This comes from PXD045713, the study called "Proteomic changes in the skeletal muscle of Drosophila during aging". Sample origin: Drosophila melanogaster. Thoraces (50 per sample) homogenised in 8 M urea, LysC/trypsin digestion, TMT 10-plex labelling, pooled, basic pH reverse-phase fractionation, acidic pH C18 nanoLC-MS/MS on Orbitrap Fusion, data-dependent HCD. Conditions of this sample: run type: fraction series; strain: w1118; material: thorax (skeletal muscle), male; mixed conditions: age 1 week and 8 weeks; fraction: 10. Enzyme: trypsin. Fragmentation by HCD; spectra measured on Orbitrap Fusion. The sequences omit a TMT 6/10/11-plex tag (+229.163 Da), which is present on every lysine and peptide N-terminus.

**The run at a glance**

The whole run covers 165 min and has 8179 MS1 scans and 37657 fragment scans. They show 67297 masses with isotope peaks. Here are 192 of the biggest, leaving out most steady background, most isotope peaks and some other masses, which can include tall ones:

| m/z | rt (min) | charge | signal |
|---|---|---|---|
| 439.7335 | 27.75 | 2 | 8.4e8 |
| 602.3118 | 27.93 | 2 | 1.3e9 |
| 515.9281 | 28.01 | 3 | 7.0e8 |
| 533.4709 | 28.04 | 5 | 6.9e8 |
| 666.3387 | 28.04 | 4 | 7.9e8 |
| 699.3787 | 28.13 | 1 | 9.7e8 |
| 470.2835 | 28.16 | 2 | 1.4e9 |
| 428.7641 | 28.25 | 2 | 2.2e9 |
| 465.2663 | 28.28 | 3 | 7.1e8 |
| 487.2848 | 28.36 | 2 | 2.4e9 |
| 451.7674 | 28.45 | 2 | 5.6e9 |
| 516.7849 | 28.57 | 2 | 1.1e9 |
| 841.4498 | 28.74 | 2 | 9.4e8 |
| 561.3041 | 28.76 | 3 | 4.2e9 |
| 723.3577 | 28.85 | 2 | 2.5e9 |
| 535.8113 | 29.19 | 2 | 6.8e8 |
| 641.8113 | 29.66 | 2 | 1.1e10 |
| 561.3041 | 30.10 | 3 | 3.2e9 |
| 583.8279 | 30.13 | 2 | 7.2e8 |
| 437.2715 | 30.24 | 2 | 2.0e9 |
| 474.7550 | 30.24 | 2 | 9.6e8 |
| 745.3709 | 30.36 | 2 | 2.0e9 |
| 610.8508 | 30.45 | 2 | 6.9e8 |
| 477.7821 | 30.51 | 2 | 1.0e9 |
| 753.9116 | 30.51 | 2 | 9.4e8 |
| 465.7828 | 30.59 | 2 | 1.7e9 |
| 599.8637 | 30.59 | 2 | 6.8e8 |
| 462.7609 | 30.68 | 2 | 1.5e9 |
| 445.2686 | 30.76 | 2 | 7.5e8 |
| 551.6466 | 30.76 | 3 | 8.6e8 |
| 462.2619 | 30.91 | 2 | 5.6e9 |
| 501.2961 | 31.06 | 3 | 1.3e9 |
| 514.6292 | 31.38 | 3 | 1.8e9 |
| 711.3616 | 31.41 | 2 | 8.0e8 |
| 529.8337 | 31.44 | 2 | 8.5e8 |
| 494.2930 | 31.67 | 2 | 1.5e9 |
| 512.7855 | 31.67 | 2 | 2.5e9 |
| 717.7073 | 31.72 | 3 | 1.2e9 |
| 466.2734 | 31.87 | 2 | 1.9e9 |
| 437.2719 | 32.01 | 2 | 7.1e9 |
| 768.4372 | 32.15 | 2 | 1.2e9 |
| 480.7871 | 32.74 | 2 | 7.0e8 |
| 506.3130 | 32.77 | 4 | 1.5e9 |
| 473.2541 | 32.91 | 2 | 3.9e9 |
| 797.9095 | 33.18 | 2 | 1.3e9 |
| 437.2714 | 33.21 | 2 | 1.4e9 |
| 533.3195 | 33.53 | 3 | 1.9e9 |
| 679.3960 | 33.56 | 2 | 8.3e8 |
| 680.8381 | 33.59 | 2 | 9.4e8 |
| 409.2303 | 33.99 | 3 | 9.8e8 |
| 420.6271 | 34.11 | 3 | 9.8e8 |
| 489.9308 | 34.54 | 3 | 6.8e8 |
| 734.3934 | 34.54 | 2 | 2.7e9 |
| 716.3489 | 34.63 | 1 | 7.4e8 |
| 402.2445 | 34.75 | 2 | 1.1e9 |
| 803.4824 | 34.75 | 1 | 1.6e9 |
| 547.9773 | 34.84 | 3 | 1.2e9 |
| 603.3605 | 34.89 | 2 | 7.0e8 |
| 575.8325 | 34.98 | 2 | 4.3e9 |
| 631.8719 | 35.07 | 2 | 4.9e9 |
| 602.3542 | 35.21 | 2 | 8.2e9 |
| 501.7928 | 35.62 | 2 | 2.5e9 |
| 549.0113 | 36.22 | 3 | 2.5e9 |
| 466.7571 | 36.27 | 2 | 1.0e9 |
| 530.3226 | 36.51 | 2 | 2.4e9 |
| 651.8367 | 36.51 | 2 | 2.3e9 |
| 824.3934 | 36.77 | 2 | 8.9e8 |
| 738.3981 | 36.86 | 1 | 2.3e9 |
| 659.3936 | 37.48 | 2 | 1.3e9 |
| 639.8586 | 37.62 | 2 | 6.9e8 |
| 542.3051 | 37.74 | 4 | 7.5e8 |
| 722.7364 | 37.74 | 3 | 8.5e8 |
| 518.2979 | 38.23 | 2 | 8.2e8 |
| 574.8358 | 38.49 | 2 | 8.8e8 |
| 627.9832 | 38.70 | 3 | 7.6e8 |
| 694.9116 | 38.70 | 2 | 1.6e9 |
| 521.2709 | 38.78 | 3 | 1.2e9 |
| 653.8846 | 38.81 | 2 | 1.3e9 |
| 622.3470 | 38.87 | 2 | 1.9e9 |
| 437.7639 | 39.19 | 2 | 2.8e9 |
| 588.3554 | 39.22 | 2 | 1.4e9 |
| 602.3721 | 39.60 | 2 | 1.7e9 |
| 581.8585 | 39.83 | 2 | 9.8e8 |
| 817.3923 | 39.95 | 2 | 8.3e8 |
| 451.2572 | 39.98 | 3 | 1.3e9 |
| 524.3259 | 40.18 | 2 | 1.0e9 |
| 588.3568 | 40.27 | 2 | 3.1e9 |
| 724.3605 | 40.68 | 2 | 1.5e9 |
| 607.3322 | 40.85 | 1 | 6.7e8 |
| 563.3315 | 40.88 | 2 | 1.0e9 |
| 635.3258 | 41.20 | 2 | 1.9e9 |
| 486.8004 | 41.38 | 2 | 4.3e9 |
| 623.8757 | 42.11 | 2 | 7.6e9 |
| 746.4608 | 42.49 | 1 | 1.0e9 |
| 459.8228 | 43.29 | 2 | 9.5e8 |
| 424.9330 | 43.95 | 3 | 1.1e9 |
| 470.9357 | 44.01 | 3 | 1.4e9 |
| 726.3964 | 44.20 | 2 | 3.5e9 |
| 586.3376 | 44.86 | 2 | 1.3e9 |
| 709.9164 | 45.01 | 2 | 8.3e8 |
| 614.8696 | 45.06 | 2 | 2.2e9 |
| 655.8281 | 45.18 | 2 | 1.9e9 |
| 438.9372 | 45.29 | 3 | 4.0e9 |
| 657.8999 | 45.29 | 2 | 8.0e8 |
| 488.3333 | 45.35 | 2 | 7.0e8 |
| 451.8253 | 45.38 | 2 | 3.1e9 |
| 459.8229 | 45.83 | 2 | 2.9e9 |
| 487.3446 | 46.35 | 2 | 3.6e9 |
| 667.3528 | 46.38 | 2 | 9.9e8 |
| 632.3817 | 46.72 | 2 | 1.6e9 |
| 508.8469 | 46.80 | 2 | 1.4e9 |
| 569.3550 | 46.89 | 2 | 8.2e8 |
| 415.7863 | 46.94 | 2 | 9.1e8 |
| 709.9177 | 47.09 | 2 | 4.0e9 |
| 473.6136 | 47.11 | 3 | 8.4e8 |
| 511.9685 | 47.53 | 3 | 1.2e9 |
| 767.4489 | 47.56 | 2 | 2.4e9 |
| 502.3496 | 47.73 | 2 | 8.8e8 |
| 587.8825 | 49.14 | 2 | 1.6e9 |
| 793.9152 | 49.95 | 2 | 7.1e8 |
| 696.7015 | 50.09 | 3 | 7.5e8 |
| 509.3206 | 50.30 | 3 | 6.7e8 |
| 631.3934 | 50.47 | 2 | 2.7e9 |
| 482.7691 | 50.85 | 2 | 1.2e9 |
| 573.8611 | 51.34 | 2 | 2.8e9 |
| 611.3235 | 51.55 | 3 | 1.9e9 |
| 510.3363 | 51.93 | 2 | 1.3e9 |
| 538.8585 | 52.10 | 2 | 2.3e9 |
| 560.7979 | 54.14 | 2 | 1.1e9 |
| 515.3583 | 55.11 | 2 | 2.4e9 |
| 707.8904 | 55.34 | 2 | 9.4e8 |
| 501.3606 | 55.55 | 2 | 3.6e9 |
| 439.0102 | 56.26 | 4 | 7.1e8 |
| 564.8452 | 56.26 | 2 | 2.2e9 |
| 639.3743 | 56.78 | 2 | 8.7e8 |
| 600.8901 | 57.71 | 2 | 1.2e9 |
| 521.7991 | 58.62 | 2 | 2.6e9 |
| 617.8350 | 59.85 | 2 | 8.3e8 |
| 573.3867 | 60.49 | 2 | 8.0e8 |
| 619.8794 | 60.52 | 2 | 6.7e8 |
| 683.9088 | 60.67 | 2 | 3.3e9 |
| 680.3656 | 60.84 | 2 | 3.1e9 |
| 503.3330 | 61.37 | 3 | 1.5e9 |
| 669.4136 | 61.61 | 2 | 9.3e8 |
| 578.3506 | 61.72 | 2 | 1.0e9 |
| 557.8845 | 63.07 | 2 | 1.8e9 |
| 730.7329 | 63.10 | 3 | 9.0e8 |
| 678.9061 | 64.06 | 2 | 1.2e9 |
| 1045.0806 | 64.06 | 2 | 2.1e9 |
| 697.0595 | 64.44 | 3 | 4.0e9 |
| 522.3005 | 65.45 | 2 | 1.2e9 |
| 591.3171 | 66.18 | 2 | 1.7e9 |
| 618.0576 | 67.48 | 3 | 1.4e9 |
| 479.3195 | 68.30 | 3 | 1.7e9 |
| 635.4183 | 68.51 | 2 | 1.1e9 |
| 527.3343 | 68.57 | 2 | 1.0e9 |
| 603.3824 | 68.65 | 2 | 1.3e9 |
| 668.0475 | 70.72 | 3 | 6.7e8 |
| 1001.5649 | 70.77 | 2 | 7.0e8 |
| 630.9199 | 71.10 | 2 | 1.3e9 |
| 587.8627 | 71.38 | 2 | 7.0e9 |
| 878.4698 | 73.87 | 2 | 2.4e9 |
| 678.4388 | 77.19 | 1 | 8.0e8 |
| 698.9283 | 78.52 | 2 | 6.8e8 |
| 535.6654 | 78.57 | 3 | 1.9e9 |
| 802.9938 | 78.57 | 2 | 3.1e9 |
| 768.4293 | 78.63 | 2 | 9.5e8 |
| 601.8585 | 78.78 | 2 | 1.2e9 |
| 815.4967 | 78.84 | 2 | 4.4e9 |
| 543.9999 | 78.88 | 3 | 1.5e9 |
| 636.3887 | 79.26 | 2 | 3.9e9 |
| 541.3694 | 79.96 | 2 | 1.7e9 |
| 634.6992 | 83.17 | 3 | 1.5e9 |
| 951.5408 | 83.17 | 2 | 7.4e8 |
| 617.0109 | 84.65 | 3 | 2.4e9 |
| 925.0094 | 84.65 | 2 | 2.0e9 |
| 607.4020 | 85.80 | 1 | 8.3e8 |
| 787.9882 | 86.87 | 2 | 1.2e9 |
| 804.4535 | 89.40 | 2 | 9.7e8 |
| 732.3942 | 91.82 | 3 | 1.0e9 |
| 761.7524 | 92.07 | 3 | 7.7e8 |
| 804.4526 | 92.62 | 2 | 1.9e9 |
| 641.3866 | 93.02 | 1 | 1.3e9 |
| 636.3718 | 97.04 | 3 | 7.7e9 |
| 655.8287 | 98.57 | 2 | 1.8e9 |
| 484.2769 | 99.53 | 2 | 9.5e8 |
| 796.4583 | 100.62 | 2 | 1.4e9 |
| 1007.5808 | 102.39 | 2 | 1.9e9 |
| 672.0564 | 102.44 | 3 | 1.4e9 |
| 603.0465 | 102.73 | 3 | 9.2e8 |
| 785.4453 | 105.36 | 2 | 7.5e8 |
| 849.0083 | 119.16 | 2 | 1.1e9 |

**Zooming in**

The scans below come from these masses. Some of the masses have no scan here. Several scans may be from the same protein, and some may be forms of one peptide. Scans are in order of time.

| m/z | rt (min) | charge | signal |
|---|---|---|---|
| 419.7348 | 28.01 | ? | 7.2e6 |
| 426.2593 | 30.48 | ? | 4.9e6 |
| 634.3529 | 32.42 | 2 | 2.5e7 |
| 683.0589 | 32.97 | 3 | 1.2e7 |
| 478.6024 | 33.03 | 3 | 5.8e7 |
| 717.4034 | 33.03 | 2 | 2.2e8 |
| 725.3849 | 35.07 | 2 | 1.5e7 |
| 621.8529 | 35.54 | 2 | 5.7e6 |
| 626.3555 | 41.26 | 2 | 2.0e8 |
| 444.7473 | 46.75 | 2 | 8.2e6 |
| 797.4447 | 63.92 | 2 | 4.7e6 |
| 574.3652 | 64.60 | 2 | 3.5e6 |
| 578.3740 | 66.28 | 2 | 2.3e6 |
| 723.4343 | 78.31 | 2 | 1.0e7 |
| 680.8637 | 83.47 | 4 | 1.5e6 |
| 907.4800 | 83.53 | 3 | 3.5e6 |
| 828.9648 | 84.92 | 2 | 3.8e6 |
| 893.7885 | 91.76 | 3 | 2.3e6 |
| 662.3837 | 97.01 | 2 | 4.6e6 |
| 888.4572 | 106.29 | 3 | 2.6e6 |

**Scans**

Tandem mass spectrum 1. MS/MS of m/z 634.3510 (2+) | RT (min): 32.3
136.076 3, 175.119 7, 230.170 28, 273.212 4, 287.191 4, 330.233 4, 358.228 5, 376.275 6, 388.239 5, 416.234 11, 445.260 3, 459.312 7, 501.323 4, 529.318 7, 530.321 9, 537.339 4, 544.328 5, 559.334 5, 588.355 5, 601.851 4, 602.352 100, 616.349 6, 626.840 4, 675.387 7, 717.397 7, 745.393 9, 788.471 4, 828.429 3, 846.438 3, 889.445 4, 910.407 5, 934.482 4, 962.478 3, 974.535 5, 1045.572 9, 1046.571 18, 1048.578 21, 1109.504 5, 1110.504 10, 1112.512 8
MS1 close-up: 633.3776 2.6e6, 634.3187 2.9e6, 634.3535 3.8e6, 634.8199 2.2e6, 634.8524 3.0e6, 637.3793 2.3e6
Ions assigned: [(230.170, "tag ion"), (287.191, "b1"), (376.275, "y1"), (388.239, "a2"), (416.234, "b2"), (459.312, "y2-CH4SO"), (501.323, "a3"), (529.318, "b3"), (588.355, "a4"), (602.352, "precursor-CH4SO^2+"), (616.349, "b4"), (675.387, "y4-CH4SO"), (717.397, "a5"), (745.393, "b5"), (788.471, "y5-CH4SO"), (828.429, "b6-CH4SO")]
Candidates:
#1 GELSEM[Oxidation]K	90%
From: Muscle-specific protein 300 kDa (Msp300, M9MRD1)

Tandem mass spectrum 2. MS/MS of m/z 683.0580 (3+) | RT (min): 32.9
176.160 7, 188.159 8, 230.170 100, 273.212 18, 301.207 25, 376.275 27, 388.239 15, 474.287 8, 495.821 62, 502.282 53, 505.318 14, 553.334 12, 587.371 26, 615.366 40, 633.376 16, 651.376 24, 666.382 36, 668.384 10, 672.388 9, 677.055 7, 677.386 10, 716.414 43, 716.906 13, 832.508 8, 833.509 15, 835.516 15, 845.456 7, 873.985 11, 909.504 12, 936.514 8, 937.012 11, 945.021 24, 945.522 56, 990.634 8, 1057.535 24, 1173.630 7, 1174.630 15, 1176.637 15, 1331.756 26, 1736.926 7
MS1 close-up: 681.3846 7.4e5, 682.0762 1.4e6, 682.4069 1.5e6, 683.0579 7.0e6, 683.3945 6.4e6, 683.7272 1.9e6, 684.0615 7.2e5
Ions assigned: [(230.170, "tag ion"), (273.212, "a1"), (301.207, "b1"), (376.275, "y1"), (388.239, "b2"), (474.287, "a3"), (495.821, "y4^2+"), (502.282, "b3"), (505.318, "y2"), (553.334, "y5^2+"), (587.371, "a4"), (615.366, "b4"), (633.376, "y3"), (666.382, "y7^2+"), (677.055, "precursor-H2O^3+"), (677.386, "precursor-NH3^3+"), (716.414, "b5"), (716.906, "y8^2+"), (873.985, "y11^2+"), (990.634, "y4"), (1057.535, "b8"), (1331.756, "y7")]
Candidates:
#1 ASNITPEDKQEK	99%
From: Muscle-specific protein 300 kDa (Msp300, M9MRD1)

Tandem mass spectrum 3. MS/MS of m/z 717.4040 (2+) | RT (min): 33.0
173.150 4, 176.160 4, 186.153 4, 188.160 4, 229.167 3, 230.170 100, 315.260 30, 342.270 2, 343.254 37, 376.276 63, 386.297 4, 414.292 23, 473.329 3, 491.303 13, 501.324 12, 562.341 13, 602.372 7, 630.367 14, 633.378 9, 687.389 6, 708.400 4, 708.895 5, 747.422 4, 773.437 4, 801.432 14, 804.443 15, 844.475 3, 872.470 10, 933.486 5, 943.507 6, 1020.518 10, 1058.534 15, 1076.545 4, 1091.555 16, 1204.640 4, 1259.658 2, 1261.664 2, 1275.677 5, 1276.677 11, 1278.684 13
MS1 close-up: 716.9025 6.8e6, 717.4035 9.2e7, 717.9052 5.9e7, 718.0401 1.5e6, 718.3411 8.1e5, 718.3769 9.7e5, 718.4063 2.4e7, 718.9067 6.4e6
Ions assigned: [(230.170, "tag ion"), (315.260, "a1"), (343.254, "b1"), (376.276, "y1"), (386.297, "a2"), (414.292, "b2"), (473.329, "a3"), (491.303, "y2"), (501.324, "b3"), (562.341, "y3"), (602.372, "a4"), (630.367, "b4"), (633.378, "y4"), (687.389, "b5"), (708.400, "precursor-H2O^2+"), (708.895, "precursor-NH3^2+"), (747.422, "y5"), (773.437, "a6"), (801.432, "b6"), (804.443, "y6"), (844.475, "a7"), (872.470, "b7"), (933.486, "y7"), (943.507, "b8"), (1020.518, "y8"), (1058.534, "b9"), (1091.555, "y9")]
Candidates:
#1 IASEGNAADK	99%
From: Muscle-specific protein 300 kDa (Msp300, M9MRD1)

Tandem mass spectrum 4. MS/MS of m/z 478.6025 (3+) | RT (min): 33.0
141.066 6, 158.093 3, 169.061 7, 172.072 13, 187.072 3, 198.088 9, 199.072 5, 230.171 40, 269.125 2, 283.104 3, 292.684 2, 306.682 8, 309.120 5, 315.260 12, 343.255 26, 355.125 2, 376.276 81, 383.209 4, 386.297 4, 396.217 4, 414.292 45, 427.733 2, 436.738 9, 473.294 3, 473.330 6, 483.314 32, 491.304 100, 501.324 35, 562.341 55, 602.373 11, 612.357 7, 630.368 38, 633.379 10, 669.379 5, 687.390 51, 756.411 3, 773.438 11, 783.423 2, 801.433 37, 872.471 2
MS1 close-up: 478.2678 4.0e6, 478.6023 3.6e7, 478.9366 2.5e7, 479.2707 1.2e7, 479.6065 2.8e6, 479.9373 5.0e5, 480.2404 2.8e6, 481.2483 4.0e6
Same neutral mass as scan 3, at another charge and at about the same time. Shared peaks include scan 3's b4, b5, b6, b7, y1, y2, y3 and y4.
Ions assigned: [(169.061, "EG-H2O internal"), (172.072, "GN internal"), (187.072, "EG internal"), (230.171, "tag ion"), (315.260, "a1"), (343.255, "b1"), (376.276, "y1"), (386.297, "a2"), (414.292, "b2"), (473.294, "y2-H2O"), (473.330, "a3"), (483.314, "b3-H2O"), (491.304, "y2"), (501.324, "b3"), (562.341, "y3"), (602.373, "a4"), (612.357, "b4-H2O"), (630.368, "b4"), (633.379, "y4"), (669.379, "b5-H2O"), (687.390, "b5"), (773.438, "a6"), (783.423, "b6-H2O"), (801.433, "b6"), (872.471, "b7")]
Candidates:
#1 IASEGNAADK	99%
From: Muscle-specific protein 300 kDa (Msp300, M9MRD1)

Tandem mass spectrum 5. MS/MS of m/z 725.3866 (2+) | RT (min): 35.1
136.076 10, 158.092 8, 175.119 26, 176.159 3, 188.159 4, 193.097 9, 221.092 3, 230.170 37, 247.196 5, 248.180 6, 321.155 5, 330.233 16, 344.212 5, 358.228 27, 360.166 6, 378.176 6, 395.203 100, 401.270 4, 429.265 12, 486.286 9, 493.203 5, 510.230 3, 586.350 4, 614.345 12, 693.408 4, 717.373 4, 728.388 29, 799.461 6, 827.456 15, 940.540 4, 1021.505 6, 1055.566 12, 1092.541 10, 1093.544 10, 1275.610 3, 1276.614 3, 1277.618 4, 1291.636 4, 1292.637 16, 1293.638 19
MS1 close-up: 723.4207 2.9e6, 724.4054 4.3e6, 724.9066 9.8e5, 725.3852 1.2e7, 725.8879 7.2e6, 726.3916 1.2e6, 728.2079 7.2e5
Ions assigned: [(136.076, "imm. Y"), (158.092, "y1-NH3"), (175.119, "y1"), (193.097, "GY-CO internal"), (221.092, "GY internal"), (230.170, "tag ion"), (321.155, "y2-NH3"), (330.233, "a1"), (358.228, "b1"), (378.176, "y3-NH3"), (395.203, "y3"), (401.270, "a2"), (429.265, "b2"), (486.286, "b3"), (493.203, "y4-NH3"), (510.230, "y4"), (586.350, "a4"), (614.345, "b4"), (728.388, "b5"), (799.461, "a6"), (827.456, "b6"), (940.540, "b7"), (1021.505, "y9"), (1055.566, "b8"), (1092.541, "y10"), (1093.544, "y10 isotope")]
Candidates:
#1 QAGQNVIDGYR	99%
From: Muscle-specific protein 300 kDa (Msp300, M9MRD1)

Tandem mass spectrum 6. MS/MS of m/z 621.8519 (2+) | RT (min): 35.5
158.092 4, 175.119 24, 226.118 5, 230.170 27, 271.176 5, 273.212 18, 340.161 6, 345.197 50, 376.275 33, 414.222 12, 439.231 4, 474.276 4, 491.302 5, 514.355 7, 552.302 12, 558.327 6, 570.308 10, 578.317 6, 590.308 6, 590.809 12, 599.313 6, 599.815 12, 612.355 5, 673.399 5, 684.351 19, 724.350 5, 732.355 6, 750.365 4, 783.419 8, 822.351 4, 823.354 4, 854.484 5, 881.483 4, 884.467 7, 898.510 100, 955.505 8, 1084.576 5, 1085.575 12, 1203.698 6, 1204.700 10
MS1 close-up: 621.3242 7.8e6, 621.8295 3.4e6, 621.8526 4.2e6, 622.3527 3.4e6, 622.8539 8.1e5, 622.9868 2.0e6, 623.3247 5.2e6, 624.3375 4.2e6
Ions assigned: [(158.092, "y1-NH3"), (175.119, "y1"), (226.118, "PQ internal"), (230.170, "tag ion"), (271.176, "y2-NH3"), (340.161, "PQN internal"), (345.197, "b1"), (439.231, "PQNV internal"), (552.302, "b3-H2O"), (570.308, "b3"), (673.399, "y6"), (684.351, "b4"), (783.419, "b5"), (881.483, "y8-NH3"), (884.467, "b6"), (898.510, "y8"), (955.505, "b7")]
Candidates:
#1 DPQNVTALR	99%
From: Protein phosphatase PP2A 55 kDa regulatory subunit (tws, P36872)

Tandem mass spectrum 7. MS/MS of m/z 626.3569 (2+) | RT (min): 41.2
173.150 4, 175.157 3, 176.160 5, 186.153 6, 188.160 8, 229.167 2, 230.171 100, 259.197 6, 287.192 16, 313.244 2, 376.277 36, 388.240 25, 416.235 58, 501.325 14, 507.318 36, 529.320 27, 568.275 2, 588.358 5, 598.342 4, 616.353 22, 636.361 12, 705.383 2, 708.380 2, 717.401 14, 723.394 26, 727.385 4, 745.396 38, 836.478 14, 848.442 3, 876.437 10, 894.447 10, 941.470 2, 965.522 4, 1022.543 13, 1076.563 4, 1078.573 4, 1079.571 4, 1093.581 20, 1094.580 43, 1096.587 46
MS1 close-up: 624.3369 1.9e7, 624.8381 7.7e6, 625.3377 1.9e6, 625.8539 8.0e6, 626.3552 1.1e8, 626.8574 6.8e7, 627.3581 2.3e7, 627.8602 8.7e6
Compared with scan 1, the neutral mass is about 15.99 Da lighter. Recurring here: scan 1's b1, b2, b3, b4, b5 and y1.
Ions assigned: [(230.171, "tag ion"), (259.197, "a1"), (287.192, "b1"), (376.277, "y1"), (388.240, "a2"), (416.235, "b2"), (501.325, "a3"), (507.318, "y2"), (529.320, "b3"), (588.358, "a4"), (598.342, "b4-H2O"), (616.353, "b4"), (636.361, "y3"), (705.383, "y4-H2O"), (717.401, "a5"), (723.394, "y4"), (727.385, "b5-H2O"), (745.396, "b5"), (836.478, "y5"), (848.442, "a6"), (876.437, "b6"), (965.522, "y6")]
Candidates:
#1 GELSEMK	99%
From: Muscle-specific protein 300 kDa (Msp300, M9MRD1)

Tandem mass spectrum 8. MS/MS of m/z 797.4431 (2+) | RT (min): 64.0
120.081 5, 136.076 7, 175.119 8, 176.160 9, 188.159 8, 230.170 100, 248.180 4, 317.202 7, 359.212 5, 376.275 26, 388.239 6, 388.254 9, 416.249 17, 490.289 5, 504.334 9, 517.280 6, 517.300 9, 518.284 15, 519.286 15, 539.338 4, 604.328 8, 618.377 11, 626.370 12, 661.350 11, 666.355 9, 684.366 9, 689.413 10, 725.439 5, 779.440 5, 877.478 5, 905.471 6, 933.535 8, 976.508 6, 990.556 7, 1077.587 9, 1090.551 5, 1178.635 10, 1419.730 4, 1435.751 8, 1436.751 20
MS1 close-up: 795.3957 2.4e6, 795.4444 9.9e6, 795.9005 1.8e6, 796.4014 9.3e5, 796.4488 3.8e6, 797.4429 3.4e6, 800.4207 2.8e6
Ions assigned: [(120.081, "imm. F"), (230.170, "tag ion"), (376.275, "y1"), (388.254, "a1"), (416.249, "b1"), (504.334, "y2"), (517.300, "b2"), (604.328, "b3"), (618.377, "y3"), (661.350, "b4"), (689.413, "y4"), (877.478, "a6"), (905.471, "b6"), (933.535, "y6"), (976.508, "b7"), (990.556, "y7"), (1077.587, "y8"), (1090.551, "b8"), (1178.635, "y9")]
Candidates:
#1 WTSGPFANQK	99%
From: Attacin-A (AttA, P45884) (or a close relative)

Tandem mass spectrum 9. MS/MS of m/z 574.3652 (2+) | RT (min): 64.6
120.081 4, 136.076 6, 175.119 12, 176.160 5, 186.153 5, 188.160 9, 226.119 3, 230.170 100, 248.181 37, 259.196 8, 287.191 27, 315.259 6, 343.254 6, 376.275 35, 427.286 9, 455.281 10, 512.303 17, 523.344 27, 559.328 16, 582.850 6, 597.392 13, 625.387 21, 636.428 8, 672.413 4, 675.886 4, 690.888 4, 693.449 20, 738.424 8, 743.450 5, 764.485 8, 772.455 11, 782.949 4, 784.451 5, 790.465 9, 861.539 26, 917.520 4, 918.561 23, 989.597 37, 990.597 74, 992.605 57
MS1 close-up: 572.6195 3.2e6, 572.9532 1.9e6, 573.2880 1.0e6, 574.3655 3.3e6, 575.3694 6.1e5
Ions assigned: [(120.081, "imm. F"), (226.119, "PAG internal"), (230.170, "tag ion"), (259.196, "a1"), (287.191, "b1"), (376.275, "y1"), (427.286, "a3"), (455.281, "b3"), (512.303, "b4"), (523.344, "y2"), (597.392, "a5"), (625.387, "b5"), (636.428, "y3"), (693.449, "y4"), (764.485, "y5"), (772.455, "b6"), (861.539, "y6")]
Candidates:
#1 GPAGLFK	99%
From: Alpha-L-iduronidase (Idua, Q9VKJ8)

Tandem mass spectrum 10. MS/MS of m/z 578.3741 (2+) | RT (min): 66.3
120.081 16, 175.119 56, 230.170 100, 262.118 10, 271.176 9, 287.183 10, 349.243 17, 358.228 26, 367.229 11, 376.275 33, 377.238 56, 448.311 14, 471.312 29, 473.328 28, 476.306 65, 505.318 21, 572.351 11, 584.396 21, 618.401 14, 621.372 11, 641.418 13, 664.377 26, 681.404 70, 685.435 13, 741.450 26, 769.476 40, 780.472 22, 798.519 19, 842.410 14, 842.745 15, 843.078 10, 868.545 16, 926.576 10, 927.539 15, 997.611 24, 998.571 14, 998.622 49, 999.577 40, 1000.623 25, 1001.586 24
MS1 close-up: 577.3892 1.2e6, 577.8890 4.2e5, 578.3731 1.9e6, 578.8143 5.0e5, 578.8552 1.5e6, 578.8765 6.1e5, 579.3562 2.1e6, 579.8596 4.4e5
Ions assigned: [(175.119, "y1"), (230.170, "tag ion"), (271.176, "y2-NH3"), (358.228, "b1"), (471.312, "b2"), (572.351, "y5"), (584.396, "b3"), (641.418, "b4"), (685.435, "y6"), (769.476, "b5"), (798.519, "y7"), (868.545, "b6")]
Candidates:
#1 QLIGQVLR	95%
From: tRNA (guanine(37)-N(1))-methyltransferase (CG32281, Q8IRE4)

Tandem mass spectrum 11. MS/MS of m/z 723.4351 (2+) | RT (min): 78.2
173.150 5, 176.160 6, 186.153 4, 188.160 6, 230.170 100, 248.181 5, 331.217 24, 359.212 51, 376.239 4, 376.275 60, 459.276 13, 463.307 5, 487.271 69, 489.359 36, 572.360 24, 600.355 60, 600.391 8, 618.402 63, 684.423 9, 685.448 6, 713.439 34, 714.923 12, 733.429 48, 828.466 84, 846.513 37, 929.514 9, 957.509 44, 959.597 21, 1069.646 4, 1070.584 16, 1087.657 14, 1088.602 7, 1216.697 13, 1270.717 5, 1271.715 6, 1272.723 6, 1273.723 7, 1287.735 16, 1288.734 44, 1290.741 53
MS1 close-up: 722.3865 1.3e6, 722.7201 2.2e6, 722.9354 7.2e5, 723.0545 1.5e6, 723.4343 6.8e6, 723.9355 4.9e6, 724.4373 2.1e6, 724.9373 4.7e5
Ions assigned: [(230.170, "tag ion"), (331.217, "a1"), (359.212, "b1"), (376.275, "y1"), (459.276, "a2"), (487.271, "b2"), (489.359, "y2"), (572.360, "a3"), (600.355, "b3"), (600.391, "y3-H2O"), (618.402, "y3"), (685.448, "a4"), (713.439, "b4"), (714.923, "precursor-NH3^2+"), (733.429, "y4"), (828.466, "b5"), (846.513, "y5"), (929.514, "a6"), (957.509, "b6"), (959.597, "y6"), (1069.646, "y7-H2O"), (1070.584, "b7"), (1087.657, "y7")]
Candidates:
#1 EQLIDELK	99%
From: Muscle-specific protein 300 kDa (Msp300, M9MRD1)

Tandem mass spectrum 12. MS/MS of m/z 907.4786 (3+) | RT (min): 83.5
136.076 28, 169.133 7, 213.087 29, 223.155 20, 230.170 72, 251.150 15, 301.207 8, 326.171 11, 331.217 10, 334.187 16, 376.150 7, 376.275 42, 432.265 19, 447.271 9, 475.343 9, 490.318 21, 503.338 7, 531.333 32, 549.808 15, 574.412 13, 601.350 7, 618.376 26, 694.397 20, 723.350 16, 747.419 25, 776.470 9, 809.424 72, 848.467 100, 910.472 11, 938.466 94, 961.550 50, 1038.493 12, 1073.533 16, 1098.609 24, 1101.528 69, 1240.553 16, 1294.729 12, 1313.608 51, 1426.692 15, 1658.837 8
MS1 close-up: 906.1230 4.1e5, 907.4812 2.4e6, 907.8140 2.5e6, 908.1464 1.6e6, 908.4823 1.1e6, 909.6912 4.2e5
Ions assigned: [(136.076, "imm. Y"), (213.087, "PD internal"), (223.155, "HI-CO internal"), (230.170, "tag ion"), (251.150, "HI internal"), (326.171, "PDL internal"), (331.217, "b1"), (334.187, "PVH internal"), (376.150, "YPD internal"), (376.275, "y1"), (432.265, "b2"), (447.271, "LPVH internal"), (490.318, "y2"), (503.338, "a3"), (531.333, "b3"), (549.808, "y7^2+"), (601.350, "y3-NH3"), (618.376, "y3"), (694.397, "b4"), (747.419, "y4"), (809.424, "b5"), (848.467, "y5"), (910.472, "a6"), (938.466, "b6"), (961.550, "y6"), (1073.533, "a7"), (1098.609, "y7"), (1101.528, "b7"), (1294.729, "y9"), (1313.608, "b9"), (1426.692, "b10")]
Candidates:
#1 TTVYDEYPDLPVHITEQNK	99%
From: Muscle-specific protein 300 kDa (Msp300, M9MRD1)

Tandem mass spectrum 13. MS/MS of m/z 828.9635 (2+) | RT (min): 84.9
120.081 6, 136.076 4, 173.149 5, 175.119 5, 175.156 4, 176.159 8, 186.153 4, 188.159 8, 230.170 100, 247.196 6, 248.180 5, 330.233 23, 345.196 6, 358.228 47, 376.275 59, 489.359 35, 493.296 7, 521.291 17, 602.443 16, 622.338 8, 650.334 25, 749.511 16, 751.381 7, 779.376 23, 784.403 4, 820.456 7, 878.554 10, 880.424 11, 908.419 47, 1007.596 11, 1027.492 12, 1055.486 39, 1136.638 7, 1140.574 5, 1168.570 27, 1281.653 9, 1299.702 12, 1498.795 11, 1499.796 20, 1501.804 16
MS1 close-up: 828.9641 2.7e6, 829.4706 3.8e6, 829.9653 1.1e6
Ions assigned: [(120.081, "imm. F"), (136.076, "imm. Y"), (230.170, "tag ion"), (330.233, "a1"), (358.228, "b1"), (376.275, "y1"), (489.359, "y2"), (493.296, "a2"), (521.291, "b2"), (602.443, "y3"), (622.338, "a3"), (650.334, "b3"), (749.511, "y4"), (751.381, "a4"), (779.376, "b4"), (820.456, "precursor-NH3^2+"), (878.554, "y5"), (880.424, "a5"), (908.419, "b5"), (1007.596, "y6"), (1027.492, "a6"), (1055.486, "b6"), (1136.638, "y7"), (1140.574, "a7"), (1168.570, "b7"), (1281.653, "b8"), (1299.702, "y8")]
Candidates:
#1 QYEEEFLLK	99%
From: GTPase activating protein and centrosome-associated, isoform B (GAPcenA, A8JNN5)

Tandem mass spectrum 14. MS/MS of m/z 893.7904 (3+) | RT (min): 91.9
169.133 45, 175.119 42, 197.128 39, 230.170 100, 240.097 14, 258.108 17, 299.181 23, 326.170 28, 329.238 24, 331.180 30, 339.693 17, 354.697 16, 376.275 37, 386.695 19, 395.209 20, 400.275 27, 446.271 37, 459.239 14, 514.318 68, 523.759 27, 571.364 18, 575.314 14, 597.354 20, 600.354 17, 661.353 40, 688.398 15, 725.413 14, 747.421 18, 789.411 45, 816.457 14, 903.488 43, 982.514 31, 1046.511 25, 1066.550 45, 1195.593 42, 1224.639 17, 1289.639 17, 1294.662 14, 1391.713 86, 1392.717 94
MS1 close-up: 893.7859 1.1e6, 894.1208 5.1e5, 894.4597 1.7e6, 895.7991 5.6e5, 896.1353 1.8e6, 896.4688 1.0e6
Ions assigned: [(169.133, "PV-CO internal"), (175.119, "y1"), (197.128, "PV internal"), (230.170, "tag ion"), (240.097, "QE-H2O internal"), (258.108, "QE internal"), (326.170, "EPV internal"), (329.238, "b1"), (400.275, "b2"), (446.271, "y4"), (514.318, "b3"), (575.314, "y5"), (597.354, "b4-CH4SO"), (661.353, "b4"), (688.398, "y6"), (725.413, "b5-CH4SO"), (789.411, "b5"), (816.457, "y7"), (903.488, "y8"), (982.514, "b7-CH4SO"), (1046.511, "b7"), (1066.550, "y9"), (1195.593, "y10"), (1224.639, "b9-CH4SO"), (1294.662, "y11"), (1391.713, "y12"), (1392.717, "y12 isotope")]
Candidates:
#1 VANM[Oxidation]QQELEPVEYSQLESALR	99%
From: Muscle-specific protein 300 kDa (Msp300, M9MRD1)

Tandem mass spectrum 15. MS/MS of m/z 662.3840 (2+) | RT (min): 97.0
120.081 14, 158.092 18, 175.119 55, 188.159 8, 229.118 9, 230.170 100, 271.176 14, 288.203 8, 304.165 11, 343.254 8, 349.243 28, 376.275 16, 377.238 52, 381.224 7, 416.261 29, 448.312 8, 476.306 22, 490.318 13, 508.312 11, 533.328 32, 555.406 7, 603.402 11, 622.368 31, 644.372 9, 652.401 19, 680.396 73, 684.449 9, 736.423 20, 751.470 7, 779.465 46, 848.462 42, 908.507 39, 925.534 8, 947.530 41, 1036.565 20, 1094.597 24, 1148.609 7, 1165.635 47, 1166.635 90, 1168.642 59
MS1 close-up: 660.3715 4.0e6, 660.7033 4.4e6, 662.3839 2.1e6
Ions assigned: [(120.081, "imm. F"), (158.092, "y1-NH3"), (175.119, "y1"), (229.118, "VE internal"), (230.170, "tag ion"), (271.176, "y2-NH3"), (288.203, "y2"), (304.165, "VGF internal"), (349.243, "a1"), (377.238, "b1"), (416.261, "y3"), (448.312, "a2"), (476.306, "b2"), (533.328, "b3"), (644.372, "y5"), (652.401, "a4"), (680.396, "b4"), (751.470, "a5"), (779.465, "b5"), (848.462, "y7"), (908.507, "b6"), (947.530, "y8"), (1036.565, "b7")]
Candidates:
#1 FVGFVEQLR	99%
From: Huntingtin homolog (htt, Q9U999)

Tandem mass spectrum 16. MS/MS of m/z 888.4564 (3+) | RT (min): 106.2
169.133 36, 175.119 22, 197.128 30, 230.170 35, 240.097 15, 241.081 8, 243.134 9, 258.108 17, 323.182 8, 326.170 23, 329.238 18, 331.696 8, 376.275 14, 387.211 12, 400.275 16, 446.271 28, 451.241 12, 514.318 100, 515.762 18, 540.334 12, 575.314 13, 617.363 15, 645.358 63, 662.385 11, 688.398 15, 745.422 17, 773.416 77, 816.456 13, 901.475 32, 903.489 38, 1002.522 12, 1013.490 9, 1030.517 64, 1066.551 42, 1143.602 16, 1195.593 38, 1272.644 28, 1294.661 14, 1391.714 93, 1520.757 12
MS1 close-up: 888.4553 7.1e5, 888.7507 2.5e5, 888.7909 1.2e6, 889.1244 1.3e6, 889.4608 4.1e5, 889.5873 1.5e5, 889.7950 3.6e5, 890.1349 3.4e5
Against scan 14, the neutral mass is about 16.00 Da lighter. Shared peaks include that scan's y5, y6, y7, y8, y9, y10, y11 and y12. Shifted by that mass: that scan's b4 to 645.358, b5 to 773.416, b7 to 1030.517.
Ions assigned: [(169.133, "PV-CO internal"), (175.119, "y1"), (197.128, "PV internal"), (230.170, "tag ion"), (240.097, "QE-H2O internal"), (243.134, "EL internal"), (258.108, "QE internal"), (326.170, "EPV internal"), (329.238, "b1"), (400.275, "b2"), (446.271, "y4"), (514.318, "b3"), (575.314, "y5"), (617.363, "a4"), (645.358, "b4"), (688.398, "y6"), (745.422, "a5"), (773.416, "b5"), (816.456, "y7"), (901.475, "b6"), (903.489, "y8"), (1002.522, "a7"), (1013.490, "b7-NH3"), (1030.517, "b7"), (1066.551, "y9"), (1143.602, "b8"), (1195.593, "y10"), (1272.644, "b9"), (1294.661, "y11"), (1391.714, "y12"), (1520.757, "y13")]
Candidates:
#1 VANMQQELEPVEYSQLESALR	99%
From: Muscle-specific protein 300 kDa (Msp300, M9MRD1)

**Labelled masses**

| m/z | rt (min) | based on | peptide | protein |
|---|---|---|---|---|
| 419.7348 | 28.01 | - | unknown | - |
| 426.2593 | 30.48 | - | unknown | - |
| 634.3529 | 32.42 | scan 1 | GELSEM[Oxidation]K | Msp300 |
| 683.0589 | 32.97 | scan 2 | ASNITPEDKQEK | Msp300 |
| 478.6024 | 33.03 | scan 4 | IASEGNAADK | Msp300 |
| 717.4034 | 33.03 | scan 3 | IASEGNAADK | Msp300 |
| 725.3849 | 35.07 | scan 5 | QAGQNVIDGYR | Msp300 |
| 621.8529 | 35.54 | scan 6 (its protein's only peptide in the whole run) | DPQNVTALR | tws (rests on one peptide) |
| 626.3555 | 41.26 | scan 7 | GELSEMK | Msp300 |
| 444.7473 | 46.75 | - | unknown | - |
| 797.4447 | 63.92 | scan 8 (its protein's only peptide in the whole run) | WTSGPFANQK | AttA (or a close relative) (rests on one peptide) |
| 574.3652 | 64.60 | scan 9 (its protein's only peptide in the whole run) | GPAGLFK | Idua (rests on one peptide) |
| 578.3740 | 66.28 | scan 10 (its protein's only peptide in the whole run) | QLIGQVLR | CG32281 (rests on one peptide) |
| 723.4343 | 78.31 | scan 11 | EQLIDELK | Msp300 |
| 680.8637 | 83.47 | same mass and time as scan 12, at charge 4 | TTVYDEYPDLPVHITEQNK | Msp300 |
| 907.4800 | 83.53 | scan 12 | TTVYDEYPDLPVHITEQNK | Msp300 |
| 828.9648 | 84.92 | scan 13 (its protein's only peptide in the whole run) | QYEEEFLLK | GAPcenA (rests on one peptide) |
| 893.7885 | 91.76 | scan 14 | VANM[Oxidation]QQELEPVEYSQLESALR | Msp300 |
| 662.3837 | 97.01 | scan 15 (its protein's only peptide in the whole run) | FVGFVEQLR | htt (rests on one peptide) |
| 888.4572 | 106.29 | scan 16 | VANMQQELEPVEYSQLESALR | Msp300 |

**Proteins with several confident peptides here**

- Scans 1, 2, 3, 4, 5, 7, 11, 12, 14 and 16: 7 peptides of Muscle-specific protein 300 kDa (Msp300, M9MRD1). These scans cover residues 6278-6289, 6351-6357, 6811-6821, 6987-7007, 7410-7419, 9861-9879 and 10821-10828 of its 12345 residues.